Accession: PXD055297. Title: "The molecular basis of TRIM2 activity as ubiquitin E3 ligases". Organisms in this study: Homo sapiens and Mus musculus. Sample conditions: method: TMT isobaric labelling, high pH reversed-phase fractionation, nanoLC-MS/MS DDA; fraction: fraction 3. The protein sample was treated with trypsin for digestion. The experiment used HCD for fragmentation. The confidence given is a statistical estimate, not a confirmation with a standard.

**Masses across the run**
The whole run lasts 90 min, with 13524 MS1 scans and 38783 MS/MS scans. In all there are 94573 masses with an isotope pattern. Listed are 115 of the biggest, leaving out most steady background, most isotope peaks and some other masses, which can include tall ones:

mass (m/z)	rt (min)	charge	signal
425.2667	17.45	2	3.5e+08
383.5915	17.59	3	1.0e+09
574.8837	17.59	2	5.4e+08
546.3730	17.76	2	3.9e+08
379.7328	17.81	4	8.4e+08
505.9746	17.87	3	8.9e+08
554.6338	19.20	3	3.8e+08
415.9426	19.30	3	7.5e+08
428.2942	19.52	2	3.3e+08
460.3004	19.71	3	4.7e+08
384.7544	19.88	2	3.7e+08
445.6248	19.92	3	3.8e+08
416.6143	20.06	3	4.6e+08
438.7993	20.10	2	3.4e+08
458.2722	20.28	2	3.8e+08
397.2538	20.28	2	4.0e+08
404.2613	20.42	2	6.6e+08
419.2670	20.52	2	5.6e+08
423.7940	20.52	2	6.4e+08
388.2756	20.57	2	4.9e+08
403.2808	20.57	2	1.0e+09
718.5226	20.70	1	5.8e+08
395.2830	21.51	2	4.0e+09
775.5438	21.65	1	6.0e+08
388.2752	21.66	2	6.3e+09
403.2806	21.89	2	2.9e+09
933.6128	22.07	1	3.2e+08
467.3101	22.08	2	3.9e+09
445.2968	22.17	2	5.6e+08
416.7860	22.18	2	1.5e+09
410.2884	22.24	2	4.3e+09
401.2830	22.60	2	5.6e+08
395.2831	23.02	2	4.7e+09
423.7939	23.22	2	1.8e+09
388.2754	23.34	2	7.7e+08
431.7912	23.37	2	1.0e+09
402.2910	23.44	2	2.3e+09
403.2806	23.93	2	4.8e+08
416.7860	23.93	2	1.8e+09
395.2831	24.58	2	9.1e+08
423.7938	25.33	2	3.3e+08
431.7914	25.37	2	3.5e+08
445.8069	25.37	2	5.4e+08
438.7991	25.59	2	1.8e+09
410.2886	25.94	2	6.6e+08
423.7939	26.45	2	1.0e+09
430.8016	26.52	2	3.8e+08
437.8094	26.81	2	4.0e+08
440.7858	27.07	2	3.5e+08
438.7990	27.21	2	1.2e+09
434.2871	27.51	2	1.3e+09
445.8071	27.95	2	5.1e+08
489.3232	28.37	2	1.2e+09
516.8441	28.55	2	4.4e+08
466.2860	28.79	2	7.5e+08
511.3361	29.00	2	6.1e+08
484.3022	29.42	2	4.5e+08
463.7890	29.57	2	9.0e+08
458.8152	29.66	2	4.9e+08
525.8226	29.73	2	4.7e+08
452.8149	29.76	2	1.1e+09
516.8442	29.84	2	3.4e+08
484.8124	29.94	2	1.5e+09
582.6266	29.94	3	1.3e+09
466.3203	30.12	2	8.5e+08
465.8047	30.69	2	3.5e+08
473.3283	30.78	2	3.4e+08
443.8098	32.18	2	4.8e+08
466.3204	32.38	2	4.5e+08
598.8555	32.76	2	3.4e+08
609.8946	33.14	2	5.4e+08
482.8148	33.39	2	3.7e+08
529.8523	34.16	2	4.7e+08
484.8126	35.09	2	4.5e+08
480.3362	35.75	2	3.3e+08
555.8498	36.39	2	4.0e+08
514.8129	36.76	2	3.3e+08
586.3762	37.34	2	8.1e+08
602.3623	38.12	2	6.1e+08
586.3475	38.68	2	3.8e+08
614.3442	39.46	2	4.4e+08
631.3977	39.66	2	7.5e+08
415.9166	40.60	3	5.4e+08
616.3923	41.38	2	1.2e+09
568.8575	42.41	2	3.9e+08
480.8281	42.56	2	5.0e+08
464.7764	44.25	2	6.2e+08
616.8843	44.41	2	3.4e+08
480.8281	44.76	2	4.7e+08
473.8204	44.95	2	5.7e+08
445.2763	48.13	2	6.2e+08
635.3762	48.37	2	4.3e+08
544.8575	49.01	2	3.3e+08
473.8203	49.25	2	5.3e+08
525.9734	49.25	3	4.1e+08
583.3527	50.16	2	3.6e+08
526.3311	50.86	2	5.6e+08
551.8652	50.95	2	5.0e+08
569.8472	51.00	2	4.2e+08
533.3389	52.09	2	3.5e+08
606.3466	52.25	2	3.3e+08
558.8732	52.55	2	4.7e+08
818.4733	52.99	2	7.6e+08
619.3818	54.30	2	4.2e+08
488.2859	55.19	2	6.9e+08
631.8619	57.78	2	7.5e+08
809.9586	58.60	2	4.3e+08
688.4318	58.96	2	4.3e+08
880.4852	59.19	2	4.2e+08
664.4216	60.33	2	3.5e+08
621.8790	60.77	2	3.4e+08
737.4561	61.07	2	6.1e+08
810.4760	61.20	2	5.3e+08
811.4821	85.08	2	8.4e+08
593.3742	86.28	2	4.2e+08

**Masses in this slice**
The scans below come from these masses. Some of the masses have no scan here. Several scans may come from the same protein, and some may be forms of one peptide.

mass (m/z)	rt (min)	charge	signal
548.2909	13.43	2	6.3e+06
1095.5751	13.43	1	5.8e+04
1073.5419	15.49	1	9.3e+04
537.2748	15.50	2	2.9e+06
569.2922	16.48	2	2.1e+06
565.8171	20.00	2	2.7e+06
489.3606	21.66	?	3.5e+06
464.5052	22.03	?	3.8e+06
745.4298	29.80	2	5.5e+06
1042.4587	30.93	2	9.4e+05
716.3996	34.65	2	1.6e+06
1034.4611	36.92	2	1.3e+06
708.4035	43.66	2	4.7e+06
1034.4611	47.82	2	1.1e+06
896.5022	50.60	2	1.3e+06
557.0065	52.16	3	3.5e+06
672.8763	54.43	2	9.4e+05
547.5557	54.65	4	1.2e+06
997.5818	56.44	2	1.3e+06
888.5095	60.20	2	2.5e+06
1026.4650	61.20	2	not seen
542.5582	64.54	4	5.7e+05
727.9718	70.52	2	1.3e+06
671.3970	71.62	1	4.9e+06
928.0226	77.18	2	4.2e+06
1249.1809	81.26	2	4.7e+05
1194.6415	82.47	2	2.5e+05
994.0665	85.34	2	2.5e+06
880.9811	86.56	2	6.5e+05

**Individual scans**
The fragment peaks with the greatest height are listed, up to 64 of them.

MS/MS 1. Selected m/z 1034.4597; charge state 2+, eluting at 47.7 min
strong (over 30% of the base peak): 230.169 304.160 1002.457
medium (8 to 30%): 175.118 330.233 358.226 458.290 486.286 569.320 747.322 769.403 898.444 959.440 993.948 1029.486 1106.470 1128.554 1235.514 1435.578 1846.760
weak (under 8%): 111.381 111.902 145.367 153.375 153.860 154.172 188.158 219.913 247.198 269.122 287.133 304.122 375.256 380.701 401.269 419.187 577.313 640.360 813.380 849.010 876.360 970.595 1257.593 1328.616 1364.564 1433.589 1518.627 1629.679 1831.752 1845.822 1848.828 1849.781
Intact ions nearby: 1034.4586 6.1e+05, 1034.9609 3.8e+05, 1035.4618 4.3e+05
Peak identities: 175.12 is y1+ +R; 304.16 is y2+ +E; 419.19 is y3+ +D; 747.32 is y7+; 876.36 is y8+ +E; 1106.47 is y10+ +MV; 1235.51 is y11+ +E; 1364.56 is y12+ +E; 1435.58 is y13+ +A; 358.23 is b1+ +[+229.1629]-Q; 486.29 is b2+ +Q; 287.13 is y2-NH3+; 1518.63 is y14-CH4SO+; 569.32 is b3-CH4SO+; 640.36 is b4-CH4SO+; 769.40 is b5-CH4SO+; 898.44 is b6-CH4SO+; 1029.49 is b7-CH4SO+; 1128.55 is b8-CH4SO+; 1257.59 is b9-CH4SO+; 330.23 is a1+; 458.29 is a2+; 1002.46 is precursor-CH4SO++; 230.17 is cleaved tag
Interpretation: [+229.1629]-QQM[+15.9949]AEEMVEAAGEDER
Est. probability: 0.99
From: Splicing factor 3B subunit 3 (Sf3b3, Q921M3)

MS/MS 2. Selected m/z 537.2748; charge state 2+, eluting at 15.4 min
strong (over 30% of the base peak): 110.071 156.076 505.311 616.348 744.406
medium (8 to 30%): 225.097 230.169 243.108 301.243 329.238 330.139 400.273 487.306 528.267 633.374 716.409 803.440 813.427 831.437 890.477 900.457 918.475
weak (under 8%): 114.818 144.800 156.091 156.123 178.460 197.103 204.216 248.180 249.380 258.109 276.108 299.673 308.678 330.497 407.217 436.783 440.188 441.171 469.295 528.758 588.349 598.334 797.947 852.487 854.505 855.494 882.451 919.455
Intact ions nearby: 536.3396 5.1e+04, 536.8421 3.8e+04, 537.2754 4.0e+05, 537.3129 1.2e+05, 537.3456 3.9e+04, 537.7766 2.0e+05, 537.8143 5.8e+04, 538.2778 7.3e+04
Peak identities: 156.08 is y1+ +H; 243.11 is y2+ +S; 330.14 is y3+ +S; 329.24 is b1+ +[+229.1629]-V; 400.27 is b2+ +A; 487.31 is b3+ +S; 616.35 is b4+ +E; 744.41 is b5+ +Q; 831.44 is b6+ +S; 918.48 is b7+ +S; 225.10 is y2-H2O+; 440.19 is y4-H2O+; 441.17 is y4-NH3+; 469.30 is b3-H2O+; 598.33 is b4-H2O+; 813.43 is b6-H2O+; 900.46 is b7-H2O+; 301.24 is a1+; 588.35 is a4+; 716.41 is a5+; 803.44 is a6+; 890.48 is a7+; 528.27 is precursor-H2O++; 528.76 is precursor-NH3++; 258.11 is internal EQ; 110.07 is imm(H); 230.17 is cleaved tag
Interpretation: [+229.1629]-VASEQSSH
Est. probability: 0.99
From: Cytochrome b-c1 complex subunit 1, mitochondrial (Uqcrc1, Q9CZ13)

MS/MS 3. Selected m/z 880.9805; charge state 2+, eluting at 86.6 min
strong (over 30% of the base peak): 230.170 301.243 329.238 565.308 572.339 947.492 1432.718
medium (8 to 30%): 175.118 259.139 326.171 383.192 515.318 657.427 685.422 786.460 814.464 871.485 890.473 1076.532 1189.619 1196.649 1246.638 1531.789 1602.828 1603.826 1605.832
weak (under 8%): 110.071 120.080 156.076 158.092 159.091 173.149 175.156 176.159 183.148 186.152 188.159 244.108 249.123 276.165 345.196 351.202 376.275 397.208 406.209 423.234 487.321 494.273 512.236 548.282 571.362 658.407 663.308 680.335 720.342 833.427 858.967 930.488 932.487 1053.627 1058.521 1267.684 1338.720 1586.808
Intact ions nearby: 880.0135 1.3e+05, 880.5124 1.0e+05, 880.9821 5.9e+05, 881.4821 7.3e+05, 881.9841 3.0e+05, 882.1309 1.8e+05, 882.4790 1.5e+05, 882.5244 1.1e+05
Peak identities: 175.12 is y1+ +R; 276.17 is y2+ +T; 423.23 is y3+ +F; 494.27 is y4+ +A; 565.31 is y5+ +A; 680.34 is y6+ +D; 890.47 is y8+ +PI; 947.49 is y9+ +G; 1076.53 is y10+ +E; 1189.62 is y11+ +I; 1246.64 is y12+ +G; 1432.72 is y13+ +W; 329.24 is b1+ +[+229.1629]-V; 515.32 is b2+ +W; 572.34 is b3+ +G; 685.42 is b4+ +I; 814.46 is b5+ +E; 871.49 is b6+ +G; 1196.65 is b9+ +PID; 1267.68 is b10+ +A; 1338.72 is b11+ +A; 158.09 is y1-NH3+; 259.14 is y2-NH3+; 406.21 is y3-NH3+; 548.28 is y5-NH3+; 663.31 is y6-NH3+; 1058.52 is y10-H2O+; 301.24 is a1+; 487.32 is a2+; 657.43 is a4+; 244.11 is internal WG; 249.12 is internal FT; 326.17 is internal PID; 383.19 is internal GPID; 397.21 is internal IEGP; 120.08 is imm(F); 159.09 is imm(W); 230.17 is cleaved tag
Interpretation: [+229.1629]-VWGIEGPIDAAFTR
Est. probability: 0.99
From: Vitronectin (Vtn, P29788)

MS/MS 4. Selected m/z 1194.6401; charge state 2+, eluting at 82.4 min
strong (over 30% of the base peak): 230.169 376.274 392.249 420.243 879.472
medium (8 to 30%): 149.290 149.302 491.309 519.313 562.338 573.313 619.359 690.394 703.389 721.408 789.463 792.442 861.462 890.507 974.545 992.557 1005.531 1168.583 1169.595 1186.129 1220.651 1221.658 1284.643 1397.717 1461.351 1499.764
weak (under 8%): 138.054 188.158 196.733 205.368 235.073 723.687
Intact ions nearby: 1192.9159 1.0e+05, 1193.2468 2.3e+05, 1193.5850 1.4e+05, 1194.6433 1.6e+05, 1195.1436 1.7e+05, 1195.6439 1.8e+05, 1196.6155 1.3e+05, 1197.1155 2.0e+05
Peak identities: 376.27 is y1+ +K[+229.1629]; 562.34 is y3+ +AD; 619.36 is y4+ +G; 690.39 is y5+ +A; 789.46 is y6+ +V; 890.51 is y7+ +T; 1005.53 is y8+ +D; 420.24 is b1+ +[+229.1629]-W[+3.9949]; 519.31 is b2+ +V; 721.41 is b4+ +TT; 792.44 is b5+ +A; 879.47 is b6+ +S; 992.56 is b7+ +L; 1220.65 is b9+ +LD; 703.39 is b4-H2O+; 861.46 is b6-H2O+; 974.55 is b7-H2O+; 392.25 is a1+; 1186.13 is precursor-NH3++; 230.17 is cleaved tag
Interpretation: [+229.1629]-W[+3.9949]VTTASLLDYDTVAGADK[+229.1629]
Est. probability: 0.90
From: Splicing factor 3B subunit 3 (Sf3b3, Q921M3)

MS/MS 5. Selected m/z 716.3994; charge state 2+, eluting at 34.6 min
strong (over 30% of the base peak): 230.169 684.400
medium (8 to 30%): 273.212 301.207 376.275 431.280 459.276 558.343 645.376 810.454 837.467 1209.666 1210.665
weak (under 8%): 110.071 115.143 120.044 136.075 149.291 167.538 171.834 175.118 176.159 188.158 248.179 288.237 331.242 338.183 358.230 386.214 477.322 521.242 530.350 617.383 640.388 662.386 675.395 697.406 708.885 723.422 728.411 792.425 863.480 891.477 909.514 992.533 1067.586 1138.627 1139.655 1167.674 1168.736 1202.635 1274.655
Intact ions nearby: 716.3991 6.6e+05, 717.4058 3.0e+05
Peak identities: 376.28 is y1+ +K[+229.1629]; 477.32 is y2+ +T; 640.39 is y3+ +Y; 301.21 is b1+ +[+229.1629]-A; 358.23 is b2+ +G; 459.28 is b3+ +T; 558.34 is b4+ +V; 645.38 is b5+ +S; 723.42 is y4-CH4SO+; 810.45 is y5-CH4SO+; 1067.59 is y8-CH4SO+; 728.41 is b6-CH4SO+; 891.48 is b7-CH4SO+; 273.21 is a1+; 431.28 is a3+; 530.35 is a4+; 617.38 is a5+; 684.40 is precursor-CH4SO++; 136.08 is imm(Y); 230.17 is cleaved tag
Interpretation: [+229.1629]-AGTVSM[+15.9949]YTK[+229.1629]
Est. probability: 0.99
From: NAD(P) transhydrogenase, mitochondrial (Nnt, Q61941)

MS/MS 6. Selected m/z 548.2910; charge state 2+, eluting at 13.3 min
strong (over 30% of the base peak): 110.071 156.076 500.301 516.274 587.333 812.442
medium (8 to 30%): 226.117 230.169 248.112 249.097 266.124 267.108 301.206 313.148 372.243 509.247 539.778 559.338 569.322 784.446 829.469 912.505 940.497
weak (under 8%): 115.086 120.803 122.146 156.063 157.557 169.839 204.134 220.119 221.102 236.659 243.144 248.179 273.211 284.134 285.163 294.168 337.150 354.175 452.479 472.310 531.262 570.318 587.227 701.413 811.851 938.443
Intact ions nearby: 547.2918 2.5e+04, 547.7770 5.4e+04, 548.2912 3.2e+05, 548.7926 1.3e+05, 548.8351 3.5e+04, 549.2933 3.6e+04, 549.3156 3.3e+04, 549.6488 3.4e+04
Peak identities: 156.08 is y1+ +H; 284.13 is y2+ +Q; 509.25 is y4+ +PQ; 301.21 is b1+ +[+229.1629]-A; 372.24 is b2+ +A; 500.30 is b3+ +Q; 587.33 is b4+ +S; 812.44 is b6+ +PQ; 940.50 is b7+ +Q; 266.12 is y2-H2O+; 267.11 is y2-NH3+; 569.32 is b4-H2O+; 273.21 is a1+; 472.31 is a3+; 559.34 is a4+; 784.45 is a6+; 912.51 is a7+; 539.78 is precursor-NH3++; 226.12 is internal PQ; 313.15 is internal QSP; 354.18 is internal PQQ; 110.07 is imm(H); 230.17 is cleaved tag
Interpretation: [+229.1629]-AAQSPQQH
Est. probability: 0.99
From: Monocarboxylate transporter 1 (Slc16a1, P53986)

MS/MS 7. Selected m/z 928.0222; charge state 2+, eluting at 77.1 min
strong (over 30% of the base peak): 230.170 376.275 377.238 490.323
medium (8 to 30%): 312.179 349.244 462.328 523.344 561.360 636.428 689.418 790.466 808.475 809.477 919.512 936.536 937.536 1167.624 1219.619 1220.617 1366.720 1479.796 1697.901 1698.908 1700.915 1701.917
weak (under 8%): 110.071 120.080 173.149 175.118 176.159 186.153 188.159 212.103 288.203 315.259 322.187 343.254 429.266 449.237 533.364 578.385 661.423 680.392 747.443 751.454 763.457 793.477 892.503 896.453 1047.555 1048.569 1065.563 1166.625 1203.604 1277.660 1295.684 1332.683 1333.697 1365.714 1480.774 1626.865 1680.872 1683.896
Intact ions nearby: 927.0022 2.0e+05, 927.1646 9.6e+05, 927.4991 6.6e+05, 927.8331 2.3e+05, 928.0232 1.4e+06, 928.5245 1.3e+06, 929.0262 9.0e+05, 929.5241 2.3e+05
Peak identities: 376.28 is y1+ +K[+229.1629]; 523.34 is y2+ +F; 636.43 is y3+ +I; 751.45 is y4+ +D; 808.48 is y5+ +G; 936.54 is y6+ +Q; 1166.63 is y8+ +TE; 1365.71 is y10+ +AQ; 377.24 is b1+ +[+229.1629]-F; 490.32 is b2+ +L; 561.36 is b3+ +A; 689.42 is b4+ +Q; 790.47 is b5+ +T; 919.51 is b6+ +E; 1219.62 is b9+ +QGD; 1277.66 is y9-NH3+; 349.24 is a1+; 462.33 is a2+; 533.36 is a3+; 661.42 is a4+; 120.08 is imm(F); 230.17 is cleaved tag; 809.48 is y5+ iso1; 937.54 is y6+ iso1
Interpretation: [+229.1629]-FLAQTEQGDIFK[+229.1629]
Est. probability: 0.99
From: Splicing factor 3B subunit 3 (Sf3b3, Q921M3)

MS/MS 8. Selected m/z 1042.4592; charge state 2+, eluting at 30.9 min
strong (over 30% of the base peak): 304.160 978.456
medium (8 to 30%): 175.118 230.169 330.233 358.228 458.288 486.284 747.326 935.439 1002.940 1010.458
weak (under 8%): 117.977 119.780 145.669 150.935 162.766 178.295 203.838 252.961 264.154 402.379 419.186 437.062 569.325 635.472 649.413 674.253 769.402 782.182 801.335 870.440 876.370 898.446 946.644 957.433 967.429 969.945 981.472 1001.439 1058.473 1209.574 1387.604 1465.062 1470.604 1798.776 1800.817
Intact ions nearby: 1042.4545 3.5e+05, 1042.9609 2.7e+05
Relative to scan 1, the neutral mass is about 16.00 Da heavier. The peaks in common include that scan's b1+, b2+, y1+, y2+, y3+, y7+ and y8+.
Peak identities: 175.12 is y1+ +R; 304.16 is y2+ +E; 419.19 is y3+ +D; 747.33 is y7+; 876.37 is y8+ +E; 358.23 is b1+ +[+229.1629]-Q; 486.28 is b2+ +Q; 957.43 is y9-H2O+; 1058.47 is y10-CH4SO+; 569.33 is b3-CH4SO+; 769.40 is b5-CH4SO+; 898.45 is b6-CH4SO+; 330.23 is a1+; 458.29 is a2+; 1010.46 is precursor-CH4SO++; 230.17 is cleaved tag
Interpretation: [+229.1629]-QQM[+15.9949]AEEM[+15.9949]VEAAGEDER
Est. probability: 0.90
From: Splicing factor 3B subunit 3 (Sf3b3, Q921M3)

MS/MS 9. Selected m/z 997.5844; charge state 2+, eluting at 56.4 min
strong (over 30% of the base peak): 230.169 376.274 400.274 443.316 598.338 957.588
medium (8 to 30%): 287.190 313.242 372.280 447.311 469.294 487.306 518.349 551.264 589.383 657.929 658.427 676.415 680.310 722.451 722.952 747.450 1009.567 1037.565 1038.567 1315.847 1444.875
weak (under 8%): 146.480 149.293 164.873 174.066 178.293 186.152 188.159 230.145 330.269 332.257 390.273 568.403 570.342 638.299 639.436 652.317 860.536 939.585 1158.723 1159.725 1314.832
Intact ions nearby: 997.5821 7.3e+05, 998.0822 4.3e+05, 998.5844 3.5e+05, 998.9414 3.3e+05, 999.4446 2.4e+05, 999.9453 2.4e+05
Peak identities: 376.27 is y1+ +K[+229.1629]; 447.31 is y2+ +A; 518.35 is y3+ +A; 589.38 is y4+ +A; 676.42 is y5+ +S; 747.45 is y6+ +A; 860.54 is y7+ +L; 957.59 is y8+ +P; 657.93 is y9++ +K[+229.1629]; 722.45 is y10++ +E; 287.19 is b1+ +[+229.1629]-G; 400.27 is b2+ +L; 551.26 is b3+ +C[+47.9847]; 680.31 is b4+ +E; 1037.57 is b5+ +K[+229.1629]; 939.59 is y8-H2O+; 372.28 is a2+; 652.32 is a4+; 1009.57 is a5+; 568.40 is internal K[+229.1629]PL; 638.30 is internal C[+47.9847]EK[+229.1629]; 639.44 is internal K[+229.1629]PLA; 230.17 is cleaved tag; 1038.57 is b5+ iso1
Interpretation: [+229.1629]-GLC[+47.9847]EK[+229.1629]PLASAAAK[+229.1629]
Est. probability: 0.90
From: Transportin-3 (Tnpo3, Q6P2B1)

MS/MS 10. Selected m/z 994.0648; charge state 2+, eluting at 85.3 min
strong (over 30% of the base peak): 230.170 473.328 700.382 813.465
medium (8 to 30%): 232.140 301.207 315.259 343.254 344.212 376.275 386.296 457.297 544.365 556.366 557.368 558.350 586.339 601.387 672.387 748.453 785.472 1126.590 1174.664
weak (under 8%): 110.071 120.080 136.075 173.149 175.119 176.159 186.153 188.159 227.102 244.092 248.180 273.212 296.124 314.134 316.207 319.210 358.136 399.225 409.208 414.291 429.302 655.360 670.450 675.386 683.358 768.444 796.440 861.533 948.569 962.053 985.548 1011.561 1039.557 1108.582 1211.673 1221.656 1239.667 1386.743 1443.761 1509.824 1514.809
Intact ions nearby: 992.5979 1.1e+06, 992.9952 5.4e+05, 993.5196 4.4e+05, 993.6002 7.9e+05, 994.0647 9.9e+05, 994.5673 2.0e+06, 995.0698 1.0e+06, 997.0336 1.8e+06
Peak identities: 376.28 is y1+ +K[+229.1629]; 473.33 is y2+ +P; 544.37 is y3+ +A; 601.39 is y4+ +G; 748.45 is y5+ +F; 861.53 is y6+ +I; 948.57 is y7+ +S; 1174.66 is y9+ +PE; 343.25 is b1+ +[+229.1629]-L; 457.30 is b2+ +N; 586.34 is b3+ +E; 700.38 is b4+ +N; 813.47 is b5+ +L; 1039.56 is b7+ +PE; 1126.59 is b8+ +S; 1239.67 is b9+ +I; 1386.74 is b10+ +F; 1443.76 is b11+ +G; 1514.81 is b12+ +A; 683.36 is b4-NH3+; 796.44 is b5-NH3+; 1108.58 is b8-H2O+; 1221.66 is b9-H2O+; 315.26 is a1+; 429.30 is a2+; 558.35 is a3+; 672.39 is a4+; 785.47 is a5+; 1011.56 is a7+; 1211.67 is a9+; 985.55 is precursor-NH3++; 227.10 is internal PE; 244.09 is internal NE; 296.12 is internal PES-H2O; 314.13 is internal PES; 358.14 is internal NEN; 120.08 is imm(F); 230.17 is cleaved tag
Interpretation: [+229.1629]-LNENLPESIFGAPK[+229.1629]
Est. probability: 0.99
From: Splicing factor 3B subunit 3 (Sf3b3, Q921M3)

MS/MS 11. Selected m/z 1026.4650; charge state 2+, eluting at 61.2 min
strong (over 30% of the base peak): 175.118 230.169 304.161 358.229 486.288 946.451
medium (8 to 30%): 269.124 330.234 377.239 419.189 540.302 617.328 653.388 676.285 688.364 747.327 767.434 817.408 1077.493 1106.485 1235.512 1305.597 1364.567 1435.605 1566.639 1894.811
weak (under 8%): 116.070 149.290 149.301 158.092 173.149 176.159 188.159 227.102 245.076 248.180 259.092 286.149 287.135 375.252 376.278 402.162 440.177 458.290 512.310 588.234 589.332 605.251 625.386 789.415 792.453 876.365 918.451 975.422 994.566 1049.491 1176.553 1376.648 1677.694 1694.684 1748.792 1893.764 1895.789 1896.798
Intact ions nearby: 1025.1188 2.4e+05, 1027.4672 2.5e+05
Compared with scan 1, this peptide measures about 15.99 Da lighter. Shared peaks include scan 1's y2+, y3+, y7+, y8+, y10+, y11+, y12+ and y13+.
Peak identities: 175.12 is y1+ +R; 304.16 is y2+ +E; 419.19 is y3+ +D; 605.25 is y5+ +GE; 676.29 is y6+ +A; 747.33 is y7+ +A; 876.37 is y8+ +E; 975.42 is y9+ +V; 1106.49 is y10+ +M; 1235.51 is y11+ +E; 1364.57 is y12+ +E; 1435.61 is y13+ +A; 1566.64 is y14+ +M; 1694.68 is y15+ +Q; 358.23 is b1+ +[+229.1629]-Q; 486.29 is b2+ +Q; 617.33 is b3+ +M; 688.36 is b4+ +A; 817.41 is b5+ +E; 946.45 is b6+ +E; 1077.49 is b7+ +M; 1176.55 is b8+ +V; 1305.60 is b9+ +E; 1376.65 is b10+ +A; 1748.79 is b14+; 158.09 is y1-NH3+; 286.15 is y2-H2O+; 287.14 is y2-NH3+; 402.16 is y3-NH3+; 588.23 is y5-NH3+; 1677.69 is y15-NH3+; 330.23 is a1+; 458.29 is a2+; 589.33 is a3+; 789.42 is a5+; 918.45 is a6+; 1049.49 is a7+; 245.08 is internal ED; 259.09 is internal EE; 230.17 is cleaved tag
Interpretation: [+229.1629]-QQMAEEMVEAAGEDER
Est. probability: 0.99
From: Splicing factor 3B subunit 3 (Sf3b3, Q921M3)

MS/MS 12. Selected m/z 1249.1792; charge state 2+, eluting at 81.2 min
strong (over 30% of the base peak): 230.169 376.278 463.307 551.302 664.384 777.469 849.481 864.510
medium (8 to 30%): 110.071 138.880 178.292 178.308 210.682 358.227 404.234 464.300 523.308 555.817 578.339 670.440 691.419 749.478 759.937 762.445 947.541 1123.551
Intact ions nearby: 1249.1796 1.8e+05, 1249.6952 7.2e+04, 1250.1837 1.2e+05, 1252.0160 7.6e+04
Peak identities: 376.28 is y1+ +K[+229.1629]; 463.31 is y2+ +S; 578.34 is y3+ +D; 691.42 is y4+ +L; 762.45 is y5+ +A; 849.48 is y6+ +S; 404.23 is b2+ +[+229.1629]-SS; 551.30 is b3+ +F; 664.38 is b4+ +L; 777.47 is b5+ +L; 864.51 is b6+ +S; 947.54 is b7-H2O+; 523.31 is a3+; 749.48 is a5+; 230.17 is cleaved tag
Interpretation: [+229.1629]-SSFLLSTANQQEISALDSK[+229.1629]
Est. probability: 0.99
From: SWI/SNF-related matrix-associated actin-dependent regulator of chromatin subfamily D member 3 (Smarcd3, Q6P9Z1)

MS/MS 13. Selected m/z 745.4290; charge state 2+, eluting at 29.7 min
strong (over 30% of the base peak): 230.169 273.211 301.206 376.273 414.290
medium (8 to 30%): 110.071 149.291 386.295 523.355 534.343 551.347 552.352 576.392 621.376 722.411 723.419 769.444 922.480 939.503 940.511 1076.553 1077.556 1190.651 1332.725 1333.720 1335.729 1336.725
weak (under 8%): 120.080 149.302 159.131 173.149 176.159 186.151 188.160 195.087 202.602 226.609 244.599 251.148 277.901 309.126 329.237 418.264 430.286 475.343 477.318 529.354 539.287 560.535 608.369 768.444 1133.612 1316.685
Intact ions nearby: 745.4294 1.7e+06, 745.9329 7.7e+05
Peak identities: 376.27 is y1+ +K[+229.1629]; 477.32 is y2+ +T; 534.34 is y3+ +G; 621.38 is y4+ +S; 768.44 is y5+ +F; 939.50 is y7+ +GN; 1076.55 is y8+ +H; 301.21 is b1+ +[+229.1629]-A; 414.29 is b2+ +I; 551.35 is b3+ +H; 608.37 is b4+ +G; 722.41 is b5+ +N; 922.48 is y7-NH3+; 273.21 is a1+; 386.30 is a2+; 523.36 is a3+; 195.09 is internal HG; 251.15 is internal IH; 309.13 is internal HGN; 110.07 is imm(H); 120.08 is imm(F); 230.17 is cleaved tag
Interpretation: [+229.1629]-AIHGNFSGTK[+229.1629]
Est. probability: 0.99
From: Splicing factor 3B subunit 3 (Sf3b3, Q921M3)

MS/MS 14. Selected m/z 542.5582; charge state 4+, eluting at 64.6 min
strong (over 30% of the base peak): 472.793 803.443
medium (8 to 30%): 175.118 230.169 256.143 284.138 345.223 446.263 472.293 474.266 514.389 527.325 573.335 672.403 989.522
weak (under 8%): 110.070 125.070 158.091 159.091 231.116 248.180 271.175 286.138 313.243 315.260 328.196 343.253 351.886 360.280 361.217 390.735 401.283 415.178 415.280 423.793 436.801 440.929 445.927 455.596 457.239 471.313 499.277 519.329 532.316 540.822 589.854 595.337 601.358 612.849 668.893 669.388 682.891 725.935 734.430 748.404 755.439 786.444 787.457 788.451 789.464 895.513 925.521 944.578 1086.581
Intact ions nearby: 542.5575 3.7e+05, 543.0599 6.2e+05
Peak identities: 175.12 is y1+ +R; 345.22 is y3+ +GI; 474.27 is y4+ +E; 573.34 is y5+ +V; 672.40 is y6+ +V; 803.44 is y7+ +M; 989.52 is y8+ +W; 1086.58 is y9+ +P; 343.25 is b1+ +[+229.1629]-L; 415.28 is b3++ +K[+229.1629]E; 944.58 is b4+ +D; 472.79 is b4++; 361.22 is b5+++ +H; 589.85 is b6++ +P; 682.89 is b7++ +W; 455.60 is b7+++; 748.40 is b8++ +M; 499.28 is b8+++; 158.09 is y1-NH3+; 271.18 is y2-NH3+; 328.20 is y3-NH3+; 457.24 is y4-NH3+; 532.32 is b5-H2O++; 315.26 is a1+; 231.12 is internal MV; 256.14 is internal PW-CO; 284.14 is internal PW; 286.14 is internal VEG; 415.18 is internal PWM; 110.07 is imm(H); 159.09 is imm(W); 230.17 is cleaved tag
Interpretation: [+229.1629]-LK[+229.1629]EDHPWMVVEGIR
Est. probability: 0.99
From: Fibronectin type III and SPRY domain-containing protein 1 (Fsd1, Q7TPM6)

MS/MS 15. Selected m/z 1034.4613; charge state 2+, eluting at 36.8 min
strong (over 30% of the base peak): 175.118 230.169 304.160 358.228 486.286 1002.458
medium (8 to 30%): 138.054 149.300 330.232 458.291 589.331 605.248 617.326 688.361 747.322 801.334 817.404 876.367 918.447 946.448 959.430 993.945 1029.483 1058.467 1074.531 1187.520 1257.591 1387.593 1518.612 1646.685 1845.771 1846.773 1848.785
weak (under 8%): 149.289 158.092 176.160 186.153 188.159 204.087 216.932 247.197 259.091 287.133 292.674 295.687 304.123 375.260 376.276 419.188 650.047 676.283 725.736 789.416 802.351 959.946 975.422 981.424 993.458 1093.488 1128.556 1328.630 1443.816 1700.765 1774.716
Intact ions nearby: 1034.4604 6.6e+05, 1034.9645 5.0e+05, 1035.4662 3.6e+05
The same precursor as scan 1, but 11 min earlier. A modification may sit on another residue here, which would move the fragments between the two sites. Recurring here: scan 1's b1+, b2+, y1+, y2+, y3+, y7+ and y8+.
Peak identities: 175.12 is y1+ +R; 304.16 is y2+ +E; 419.19 is y3+ +D; 605.25 is y5+ +GE; 676.28 is y6+ +A; 747.32 is y7+ +A; 876.37 is y8+ +E; 975.42 is y9+ +V; 358.23 is b1+ +[+229.1629]-Q; 486.29 is b2+ +Q; 617.33 is b3+ +M; 688.36 is b4+ +A; 817.40 is b5+ +E; 946.45 is b6+ +E; 1093.49 is b7+ +M[+15.9949]; 158.09 is y1-NH3+; 287.13 is y2-NH3+; 1058.47 is y10-CH4SO+; 1187.52 is y11-CH4SO+; 1387.59 is y13-CH4SO+; 1646.69 is y15-CH4SO+; 1029.48 is b7-CH4SO+; 1128.56 is b8-CH4SO+; 1257.59 is b9-CH4SO+; 1328.63 is b10-CH4SO+; 1700.77 is b14-CH4SO+; 330.23 is a1+; 458.29 is a2+; 589.33 is a3+; 918.45 is a6+; 1002.46 is precursor-CH4SO++; 259.09 is internal EE; 230.17 is cleaved tag
Interpretation: [+229.1629]-QQMAEEM[+15.9949]VEAAGEDER
Est. probability: 0.99
From: Splicing factor 3B subunit 3 (Sf3b3, Q921M3)

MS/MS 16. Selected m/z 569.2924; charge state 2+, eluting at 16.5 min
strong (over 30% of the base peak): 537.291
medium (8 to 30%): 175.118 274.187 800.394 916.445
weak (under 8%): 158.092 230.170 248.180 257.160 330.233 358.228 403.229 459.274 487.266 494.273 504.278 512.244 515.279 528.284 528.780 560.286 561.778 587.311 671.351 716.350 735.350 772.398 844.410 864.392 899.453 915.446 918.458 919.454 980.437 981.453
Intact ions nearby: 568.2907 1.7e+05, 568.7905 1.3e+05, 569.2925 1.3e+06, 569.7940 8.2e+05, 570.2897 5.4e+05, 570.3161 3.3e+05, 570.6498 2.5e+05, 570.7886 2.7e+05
Peak identities: 175.12 is y1+ +R; 274.19 is y2+ +V; 403.23 is y3+ +E; 504.28 is y4+ +T; 358.23 is b1+ +[+229.1629]-Q; 487.27 is b2+ +E; 735.35 is b4+ +M[+15.9949]T; 864.39 is b5+ +E; 158.09 is y1-NH3+; 257.16 is y2-NH3+; 587.31 is y5-CH4SO+; 716.35 is y6-CH4SO+; 671.35 is b4-CH4SO+; 800.39 is b5-CH4SO+; 330.23 is a1+; 459.27 is a2+; 537.29 is precursor-CH4SO++; 560.29 is precursor-H2O++; 230.17 is cleaved tag
Interpretation: [+229.1629]-QEM[+15.9949]TEVR
Est. probability: 0.99
From: Lamin-B2 (Lmnb2, P21619)

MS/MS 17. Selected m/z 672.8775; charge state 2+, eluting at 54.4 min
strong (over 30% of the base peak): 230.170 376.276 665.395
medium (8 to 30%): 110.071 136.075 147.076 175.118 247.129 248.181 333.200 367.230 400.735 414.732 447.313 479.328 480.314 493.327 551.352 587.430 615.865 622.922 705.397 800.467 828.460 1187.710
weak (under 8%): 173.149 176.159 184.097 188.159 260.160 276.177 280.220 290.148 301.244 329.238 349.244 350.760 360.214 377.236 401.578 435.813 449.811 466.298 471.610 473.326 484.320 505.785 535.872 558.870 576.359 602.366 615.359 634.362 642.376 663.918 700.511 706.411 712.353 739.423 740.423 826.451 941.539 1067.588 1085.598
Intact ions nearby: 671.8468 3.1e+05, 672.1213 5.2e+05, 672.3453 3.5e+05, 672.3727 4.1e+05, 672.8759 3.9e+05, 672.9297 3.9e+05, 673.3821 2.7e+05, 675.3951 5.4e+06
Peak identities: 147.08 is y1+ +Q; 260.16 is y2+ +I; 367.23 is b1+ +[+229.1629]-H; 480.31 is b2+ +I; 551.35 is b3+ +A; 665.40 is b4+ +N; 828.46 is b5+ +Y; 414.73 is b5++; 941.54 is b6+ +I; 1085.60 is b8+ +SG; 505.79 is b7-H2O++; 1067.59 is b8-H2O+; 800.47 is a5+; 110.07 is imm(H); 136.08 is imm(Y); 230.17 is cleaved tag
Interpretation: [+229.1629]-HIANYISGIQ
Est. probability: 0.99
From: Splicing factor 3B subunit 3 (Sf3b3, Q921M3)

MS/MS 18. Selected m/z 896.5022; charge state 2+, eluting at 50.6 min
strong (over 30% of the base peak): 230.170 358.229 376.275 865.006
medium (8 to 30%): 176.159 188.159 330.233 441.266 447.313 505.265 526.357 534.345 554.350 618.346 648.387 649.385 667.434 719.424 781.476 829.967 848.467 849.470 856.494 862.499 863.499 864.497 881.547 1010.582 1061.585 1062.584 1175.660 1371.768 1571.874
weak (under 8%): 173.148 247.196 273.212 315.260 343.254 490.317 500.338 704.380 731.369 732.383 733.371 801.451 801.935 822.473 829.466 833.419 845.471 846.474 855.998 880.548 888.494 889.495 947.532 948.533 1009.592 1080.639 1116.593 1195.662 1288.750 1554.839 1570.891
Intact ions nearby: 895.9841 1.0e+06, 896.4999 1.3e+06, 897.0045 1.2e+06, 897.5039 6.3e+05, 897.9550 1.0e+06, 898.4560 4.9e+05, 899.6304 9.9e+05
Peak identities: 376.28 is y1+ +K[+229.1629]; 447.31 is y2+ +A; 534.35 is y3+ +S; 648.39 is y4+ +N; 719.42 is y5+ +A; 848.47 is y6+ +E; 947.53 is y7+ +V; 1061.59 is y8+ +N; 358.23 is b1+ +[+229.1629]-Q; 505.27 is b2+ +M[+15.9949]; 618.35 is b3+ +L; 845.47 is b5+ +LN; 441.27 is b2-CH4SO+; 554.35 is b3-CH4SO+; 667.43 is b4-CH4SO+; 781.48 is b5-CH4SO+; 880.55 is b6-CH4SO+; 1009.59 is b7-CH4SO+; 330.23 is a1+; 230.17 is cleaved tag; 846.47 is b5+ iso1; 948.53 is y7+ iso1; 1062.58 is y8+ iso1
Interpretation: [+229.1629]-QM[+15.9949]LLNVEANSAK[+229.1629]
Est. probability: 0.99
From: Fibronectin type III and SPRY domain-containing protein 1 (Fsd1, Q7TPM6)

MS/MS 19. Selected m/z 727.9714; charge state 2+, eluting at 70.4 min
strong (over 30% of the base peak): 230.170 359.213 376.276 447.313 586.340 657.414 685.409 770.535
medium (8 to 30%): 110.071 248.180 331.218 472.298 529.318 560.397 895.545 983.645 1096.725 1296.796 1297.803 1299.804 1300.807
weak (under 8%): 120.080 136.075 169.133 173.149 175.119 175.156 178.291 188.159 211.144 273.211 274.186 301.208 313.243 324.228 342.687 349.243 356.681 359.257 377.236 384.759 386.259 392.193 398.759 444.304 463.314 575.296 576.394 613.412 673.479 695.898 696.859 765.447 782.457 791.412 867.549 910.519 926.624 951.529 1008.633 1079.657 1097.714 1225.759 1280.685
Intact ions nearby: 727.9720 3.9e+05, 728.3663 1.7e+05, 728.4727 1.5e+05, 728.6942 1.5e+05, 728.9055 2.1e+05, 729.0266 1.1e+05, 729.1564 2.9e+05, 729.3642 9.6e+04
Peak identities: 376.28 is y1+ +K[+229.1629]; 447.31 is y2+ +A; 560.40 is y3+ +I; 673.48 is y4+ +I; 770.54 is y5+ +P; 926.62 is y7+ +GV; 983.65 is y8+ +G; 1096.73 is y9+ +L; 359.21 is b1+ +[+229.1629]-E; 472.30 is b2+ +L; 529.32 is b3+ +G; 586.34 is b4+ +G; 685.41 is b5+ +V; 782.46 is b6+ +P; 895.55 is b7+ +I; 1008.63 is b8+ +I; 1079.66 is b9+ +A; 331.22 is a1+; 444.30 is a2+; 657.41 is a5+; 867.55 is a7+; 211.14 is internal PI; 324.23 is internal PII; 230.17 is cleaved tag
Interpretation: [+229.1629]-ELGGVPIIAK[+229.1629]
Est. probability: 0.99
From: Armadillo repeat-containing X-linked protein 1 (Armcx1, Q9CX83)

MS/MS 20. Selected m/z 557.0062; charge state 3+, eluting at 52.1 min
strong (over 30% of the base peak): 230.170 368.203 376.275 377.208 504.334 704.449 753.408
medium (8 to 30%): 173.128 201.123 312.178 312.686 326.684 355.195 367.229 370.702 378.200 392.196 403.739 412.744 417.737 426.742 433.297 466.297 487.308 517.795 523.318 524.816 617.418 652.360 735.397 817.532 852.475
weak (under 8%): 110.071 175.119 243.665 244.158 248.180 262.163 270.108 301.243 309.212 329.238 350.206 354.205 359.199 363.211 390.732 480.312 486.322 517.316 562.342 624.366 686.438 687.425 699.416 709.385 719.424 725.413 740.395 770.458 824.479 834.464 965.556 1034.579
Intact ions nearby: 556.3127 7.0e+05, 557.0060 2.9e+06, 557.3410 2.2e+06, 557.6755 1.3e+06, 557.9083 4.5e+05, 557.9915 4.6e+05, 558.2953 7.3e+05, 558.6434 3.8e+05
Peak identities: 376.28 is y1+ +K[+229.1629]; 504.33 is y2+ +Q; 617.42 is y3+ +L; 309.21 is y3++; 704.45 is y4+ +S; 817.53 is y5+ +L; 367.23 is b1+ +[+229.1629]-H; 466.30 is b2+ +V; 523.32 is b3+ +G; 262.16 is b3++; 652.36 is b4+ +E; 326.68 is b4++; 753.41 is b5+ +T; 377.21 is b5++; 852.48 is b6+ +V; 426.74 is b6++; 965.56 is b7+ +L; 486.32 is y2-H2O+; 487.31 is y2-NH3+; 244.16 is y2-NH3++; 686.44 is y4-H2O+; 687.43 is y4-NH3+; 735.40 is b5-H2O+; 368.20 is b5-H2O++; 834.46 is b6-H2O+; 417.74 is b6-H2O++; 1034.58 is b8-H2O+; 517.80 is b8-H2O++; 624.37 is a4+; 725.41 is a5+; 824.48 is a6+; 173.13 is internal TV-CO; 201.12 is internal TV; 110.07 is imm(H); 230.17 is cleaved tag
Interpretation: [+229.1629]-HVGETVLSLQK[+229.1629]
Est. probability: 0.99
From: Splicing factor 3B subunit 3 (Sf3b3, Q921M3)

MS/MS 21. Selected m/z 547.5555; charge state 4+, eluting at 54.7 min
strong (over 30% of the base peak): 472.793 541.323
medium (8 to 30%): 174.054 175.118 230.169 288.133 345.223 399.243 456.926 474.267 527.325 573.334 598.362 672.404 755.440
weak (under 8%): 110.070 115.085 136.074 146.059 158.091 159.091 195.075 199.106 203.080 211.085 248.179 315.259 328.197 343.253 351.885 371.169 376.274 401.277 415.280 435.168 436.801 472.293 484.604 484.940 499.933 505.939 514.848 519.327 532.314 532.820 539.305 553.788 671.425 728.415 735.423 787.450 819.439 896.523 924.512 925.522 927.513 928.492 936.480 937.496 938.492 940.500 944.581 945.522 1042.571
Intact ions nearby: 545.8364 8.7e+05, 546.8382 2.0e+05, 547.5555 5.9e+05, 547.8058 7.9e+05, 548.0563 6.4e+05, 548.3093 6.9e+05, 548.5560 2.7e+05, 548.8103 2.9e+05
Against scan 14, this peptide measures about 19.99 Da heavier. Shared peaks include that scan's b3++, b4+, b4++, y1+, y3+, y4+, y5+ and y6+. Moved by the same mass, divided by the ion's charge: that scan's b8+++ to 505.94.
Peak identities: 175.12 is y1+ +R; 345.22 is y3+ +GI; 474.27 is y4+ +E; 573.33 is y5+ +V; 672.40 is y6+ +V; 819.44 is y7+ +M[+15.9949]; 553.79 is y9++ +PW[+3.9949]; 343.25 is b1+ +[+229.1629]-L; 415.28 is b3++ +K[+229.1629]E; 944.58 is b4+ +D; 472.79 is b4++; 541.32 is b5++ +H; 456.93 is b7+++ +PW[+3.9949]; 505.94 is b8+++ +M[+15.9949]; 158.09 is y1-NH3+; 328.20 is y3-NH3+; 755.44 is y7-CH4SO+; 1042.57 is y9-CH4SO+; 532.31 is b5-H2O++; 315.26 is a1+; 288.13 is internal PW[+3.9949]; 435.17 is internal PW[+3.9949]M[+15.9949]; 110.07 is imm(H); 159.09 is imm(W); 230.17 is cleaved tag
Interpretation: [+229.1629]-LK[+229.1629]EDHPW[+3.9949]M[+15.9949]VVEGIR
Est. probability: 0.85
From: Fibronectin type III and SPRY domain-containing protein 1 (Fsd1, Q7TPM6)

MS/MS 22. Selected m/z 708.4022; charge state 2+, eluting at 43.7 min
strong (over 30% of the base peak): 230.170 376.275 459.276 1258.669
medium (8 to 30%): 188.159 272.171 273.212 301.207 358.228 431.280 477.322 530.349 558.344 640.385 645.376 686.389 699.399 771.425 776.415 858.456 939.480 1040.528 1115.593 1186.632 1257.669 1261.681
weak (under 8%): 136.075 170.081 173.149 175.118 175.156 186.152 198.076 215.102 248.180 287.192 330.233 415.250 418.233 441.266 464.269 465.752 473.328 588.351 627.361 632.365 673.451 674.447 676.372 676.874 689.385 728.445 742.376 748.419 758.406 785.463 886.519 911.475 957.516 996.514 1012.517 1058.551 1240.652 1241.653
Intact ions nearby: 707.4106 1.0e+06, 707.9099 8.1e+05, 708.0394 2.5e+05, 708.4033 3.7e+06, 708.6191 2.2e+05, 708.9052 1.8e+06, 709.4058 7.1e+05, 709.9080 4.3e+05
Against scan 5, this peptide measures about 15.99 Da lighter. Shared peaks include scan 5's b1+, b2+, b3+, b4+, b5+, y1+, y2+ and y3+.
Peak identities: 376.28 is y1+ +K[+229.1629]; 477.32 is y2+ +T; 640.39 is y3+ +Y; 771.43 is y4+ +M; 858.46 is y5+ +S; 1115.59 is y8+ +GTV; 301.21 is b1+ +[+229.1629]-A; 358.23 is b2+ +G; 459.28 is b3+ +T; 558.34 is b4+ +V; 645.38 is b5+ +S; 776.42 is b6+ +M; 939.48 is b7+ +Y; 1040.53 is b8+ +T; 441.27 is b3-H2O+; 627.36 is b5-H2O+; 758.41 is b6-H2O+; 273.21 is a1+; 330.23 is a2+; 431.28 is a3+; 530.35 is a4+; 748.42 is a6+; 699.40 is precursor-H2O++; 136.08 is imm(Y); 230.17 is cleaved tag
Interpretation: [+229.1629]-AGTVSMYTK[+229.1629]
Est. probability: 0.99
From: NAD(P) transhydrogenase, mitochondrial (Nnt, Q61941)

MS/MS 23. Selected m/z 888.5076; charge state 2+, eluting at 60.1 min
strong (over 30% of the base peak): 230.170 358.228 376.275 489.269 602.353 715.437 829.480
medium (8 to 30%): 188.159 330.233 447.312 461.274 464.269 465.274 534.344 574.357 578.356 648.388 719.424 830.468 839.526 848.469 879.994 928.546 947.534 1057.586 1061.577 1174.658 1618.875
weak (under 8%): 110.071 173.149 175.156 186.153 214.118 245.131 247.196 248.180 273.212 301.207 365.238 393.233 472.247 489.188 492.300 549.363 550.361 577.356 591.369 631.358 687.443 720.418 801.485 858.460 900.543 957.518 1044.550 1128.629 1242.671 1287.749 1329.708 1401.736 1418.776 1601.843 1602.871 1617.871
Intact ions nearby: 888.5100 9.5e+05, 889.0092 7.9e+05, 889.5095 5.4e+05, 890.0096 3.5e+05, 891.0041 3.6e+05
Compared with scan 18, the neutral mass is about 15.99 Da lighter. Recurring here: that scan's y1+, y2+, y3+, y4+, y5+, y6+, y7+ and y8+. Shifted by that mass: that scan's b2+ to 489.27, b3+ to 602.35, b5+ to 829.48.
Peak identities: 376.28 is y1+ +K[+229.1629]; 447.31 is y2+ +A; 534.34 is y3+ +S; 648.39 is y4+ +N; 719.42 is y5+ +A; 848.47 is y6+ +E; 947.53 is y7+ +V; 1061.58 is y8+ +N; 1174.66 is y9+ +L; 1287.75 is y10+ +L; 1418.78 is y11+ +M; 358.23 is b1+ +[+229.1629]-Q; 489.27 is b2+ +M; 602.35 is b3+ +L; 715.44 is b4+ +L; 829.48 is b5+ +N; 928.55 is b6+ +V; 1057.59 is b7+ +E; 1128.63 is b8+ +A; 1242.67 is b9+ +N; 1329.71 is b10+ +S; 631.36 is y4-NH3+; 1044.55 is y8-NH3+; 330.23 is a1+; 461.27 is a2+; 574.36 is a3+; 687.44 is a4+; 801.49 is a5+; 879.99 is precursor-NH3++; 214.12 is internal NV; 245.13 is internal ML; 230.17 is cleaved tag
Interpretation: [+229.1629]-QMLLNVEANSAK[+229.1629]
Est. probability: 0.99
From: Fibronectin type III and SPRY domain-containing protein 1 (Fsd1, Q7TPM6)

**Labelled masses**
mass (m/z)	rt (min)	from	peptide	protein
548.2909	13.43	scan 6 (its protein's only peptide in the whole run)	[+229.1629]-AAQSPQQH	Slc16a1 (rests on one peptide)
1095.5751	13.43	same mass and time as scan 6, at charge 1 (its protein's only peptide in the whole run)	[+229.1629]-AAQSPQQH	Slc16a1 (rests on one peptide)
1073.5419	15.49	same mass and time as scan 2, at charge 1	[+229.1629]-VASEQSSH	Uqcrc1
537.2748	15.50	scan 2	[+229.1629]-VASEQSSH	Uqcrc1
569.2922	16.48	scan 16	[+229.1629]-QEM[+15.9949]TEVR	Lmnb2
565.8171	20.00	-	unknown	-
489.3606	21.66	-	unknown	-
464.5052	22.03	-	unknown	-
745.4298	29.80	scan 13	[+229.1629]-AIHGNFSGTK[+229.1629]	Sf3b3
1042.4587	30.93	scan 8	[+229.1629]-QQM[+15.9949]AEEM[+15.9949]VEAAGEDER	Sf3b3
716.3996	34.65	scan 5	[+229.1629]-AGTVSM[+15.9949]YTK[+229.1629]	Nnt
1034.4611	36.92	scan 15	[+229.1629]-QQMAEEM[+15.9949]VEAAGEDER	Sf3b3
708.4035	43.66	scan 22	[+229.1629]-AGTVSMYTK[+229.1629]	Nnt
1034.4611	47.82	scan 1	[+229.1629]-QQM[+15.9949]AEEMVEAAGEDER	Sf3b3
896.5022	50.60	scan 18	[+229.1629]-QM[+15.9949]LLNVEANSAK[+229.1629]	Fsd1
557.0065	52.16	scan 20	[+229.1629]-HVGETVLSLQK[+229.1629]	Sf3b3
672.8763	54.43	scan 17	[+229.1629]-HIANYISGIQ	Sf3b3
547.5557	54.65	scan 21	[+229.1629]-LK[+229.1629]EDHPW[+3.9949]M[+15.9949]VVEGIR	Fsd1
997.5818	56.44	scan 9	[+229.1629]-GLC[+47.9847]EK[+229.1629]PLASAAAK[+229.1629]	Tnpo3
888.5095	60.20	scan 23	[+229.1629]-QMLLNVEANSAK[+229.1629]	Fsd1
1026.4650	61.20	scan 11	[+229.1629]-QQMAEEMVEAAGEDER	Sf3b3
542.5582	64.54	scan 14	[+229.1629]-LK[+229.1629]EDHPWMVVEGIR	Fsd1
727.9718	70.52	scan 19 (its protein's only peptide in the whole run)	[+229.1629]-ELGGVPIIAK[+229.1629]	Armcx1 (rests on one peptide)
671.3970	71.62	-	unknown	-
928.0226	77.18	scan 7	[+229.1629]-FLAQTEQGDIFK[+229.1629]	Sf3b3
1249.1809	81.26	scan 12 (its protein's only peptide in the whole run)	[+229.1629]-SSFLLSTANQQEISALDSK[+229.1629]	Smarcd3 (rests on one peptide)
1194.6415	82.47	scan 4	[+229.1629]-W[+3.9949]VTTASLLDYDTVAGADK[+229.1629]	Sf3b3
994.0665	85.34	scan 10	[+229.1629]-LNENLPESIFGAPK[+229.1629]	Sf3b3
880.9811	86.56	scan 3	[+229.1629]-VWGIEGPIDAAFTR	Vtn

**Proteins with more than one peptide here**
- Scans 1, 4, 7, 8, 10, 11, 13, 15, 17 and 20: 7 peptides of Splicing factor 3B subunit 3 (Sf3b3, Q921M3). These scans cover residues 17-26, 301-312, 817-832, 843-856, 985-994, 1032-1049 and 1096-1106 of its 1217 residues.
- Scans 14, 18, 21 and 23: 2 peptides of Fibronectin type III and SPRY domain-containing protein 1 (Fsd1, Q7TPM6). These scans cover residues 31-42 and 213-226 of its 496 residues.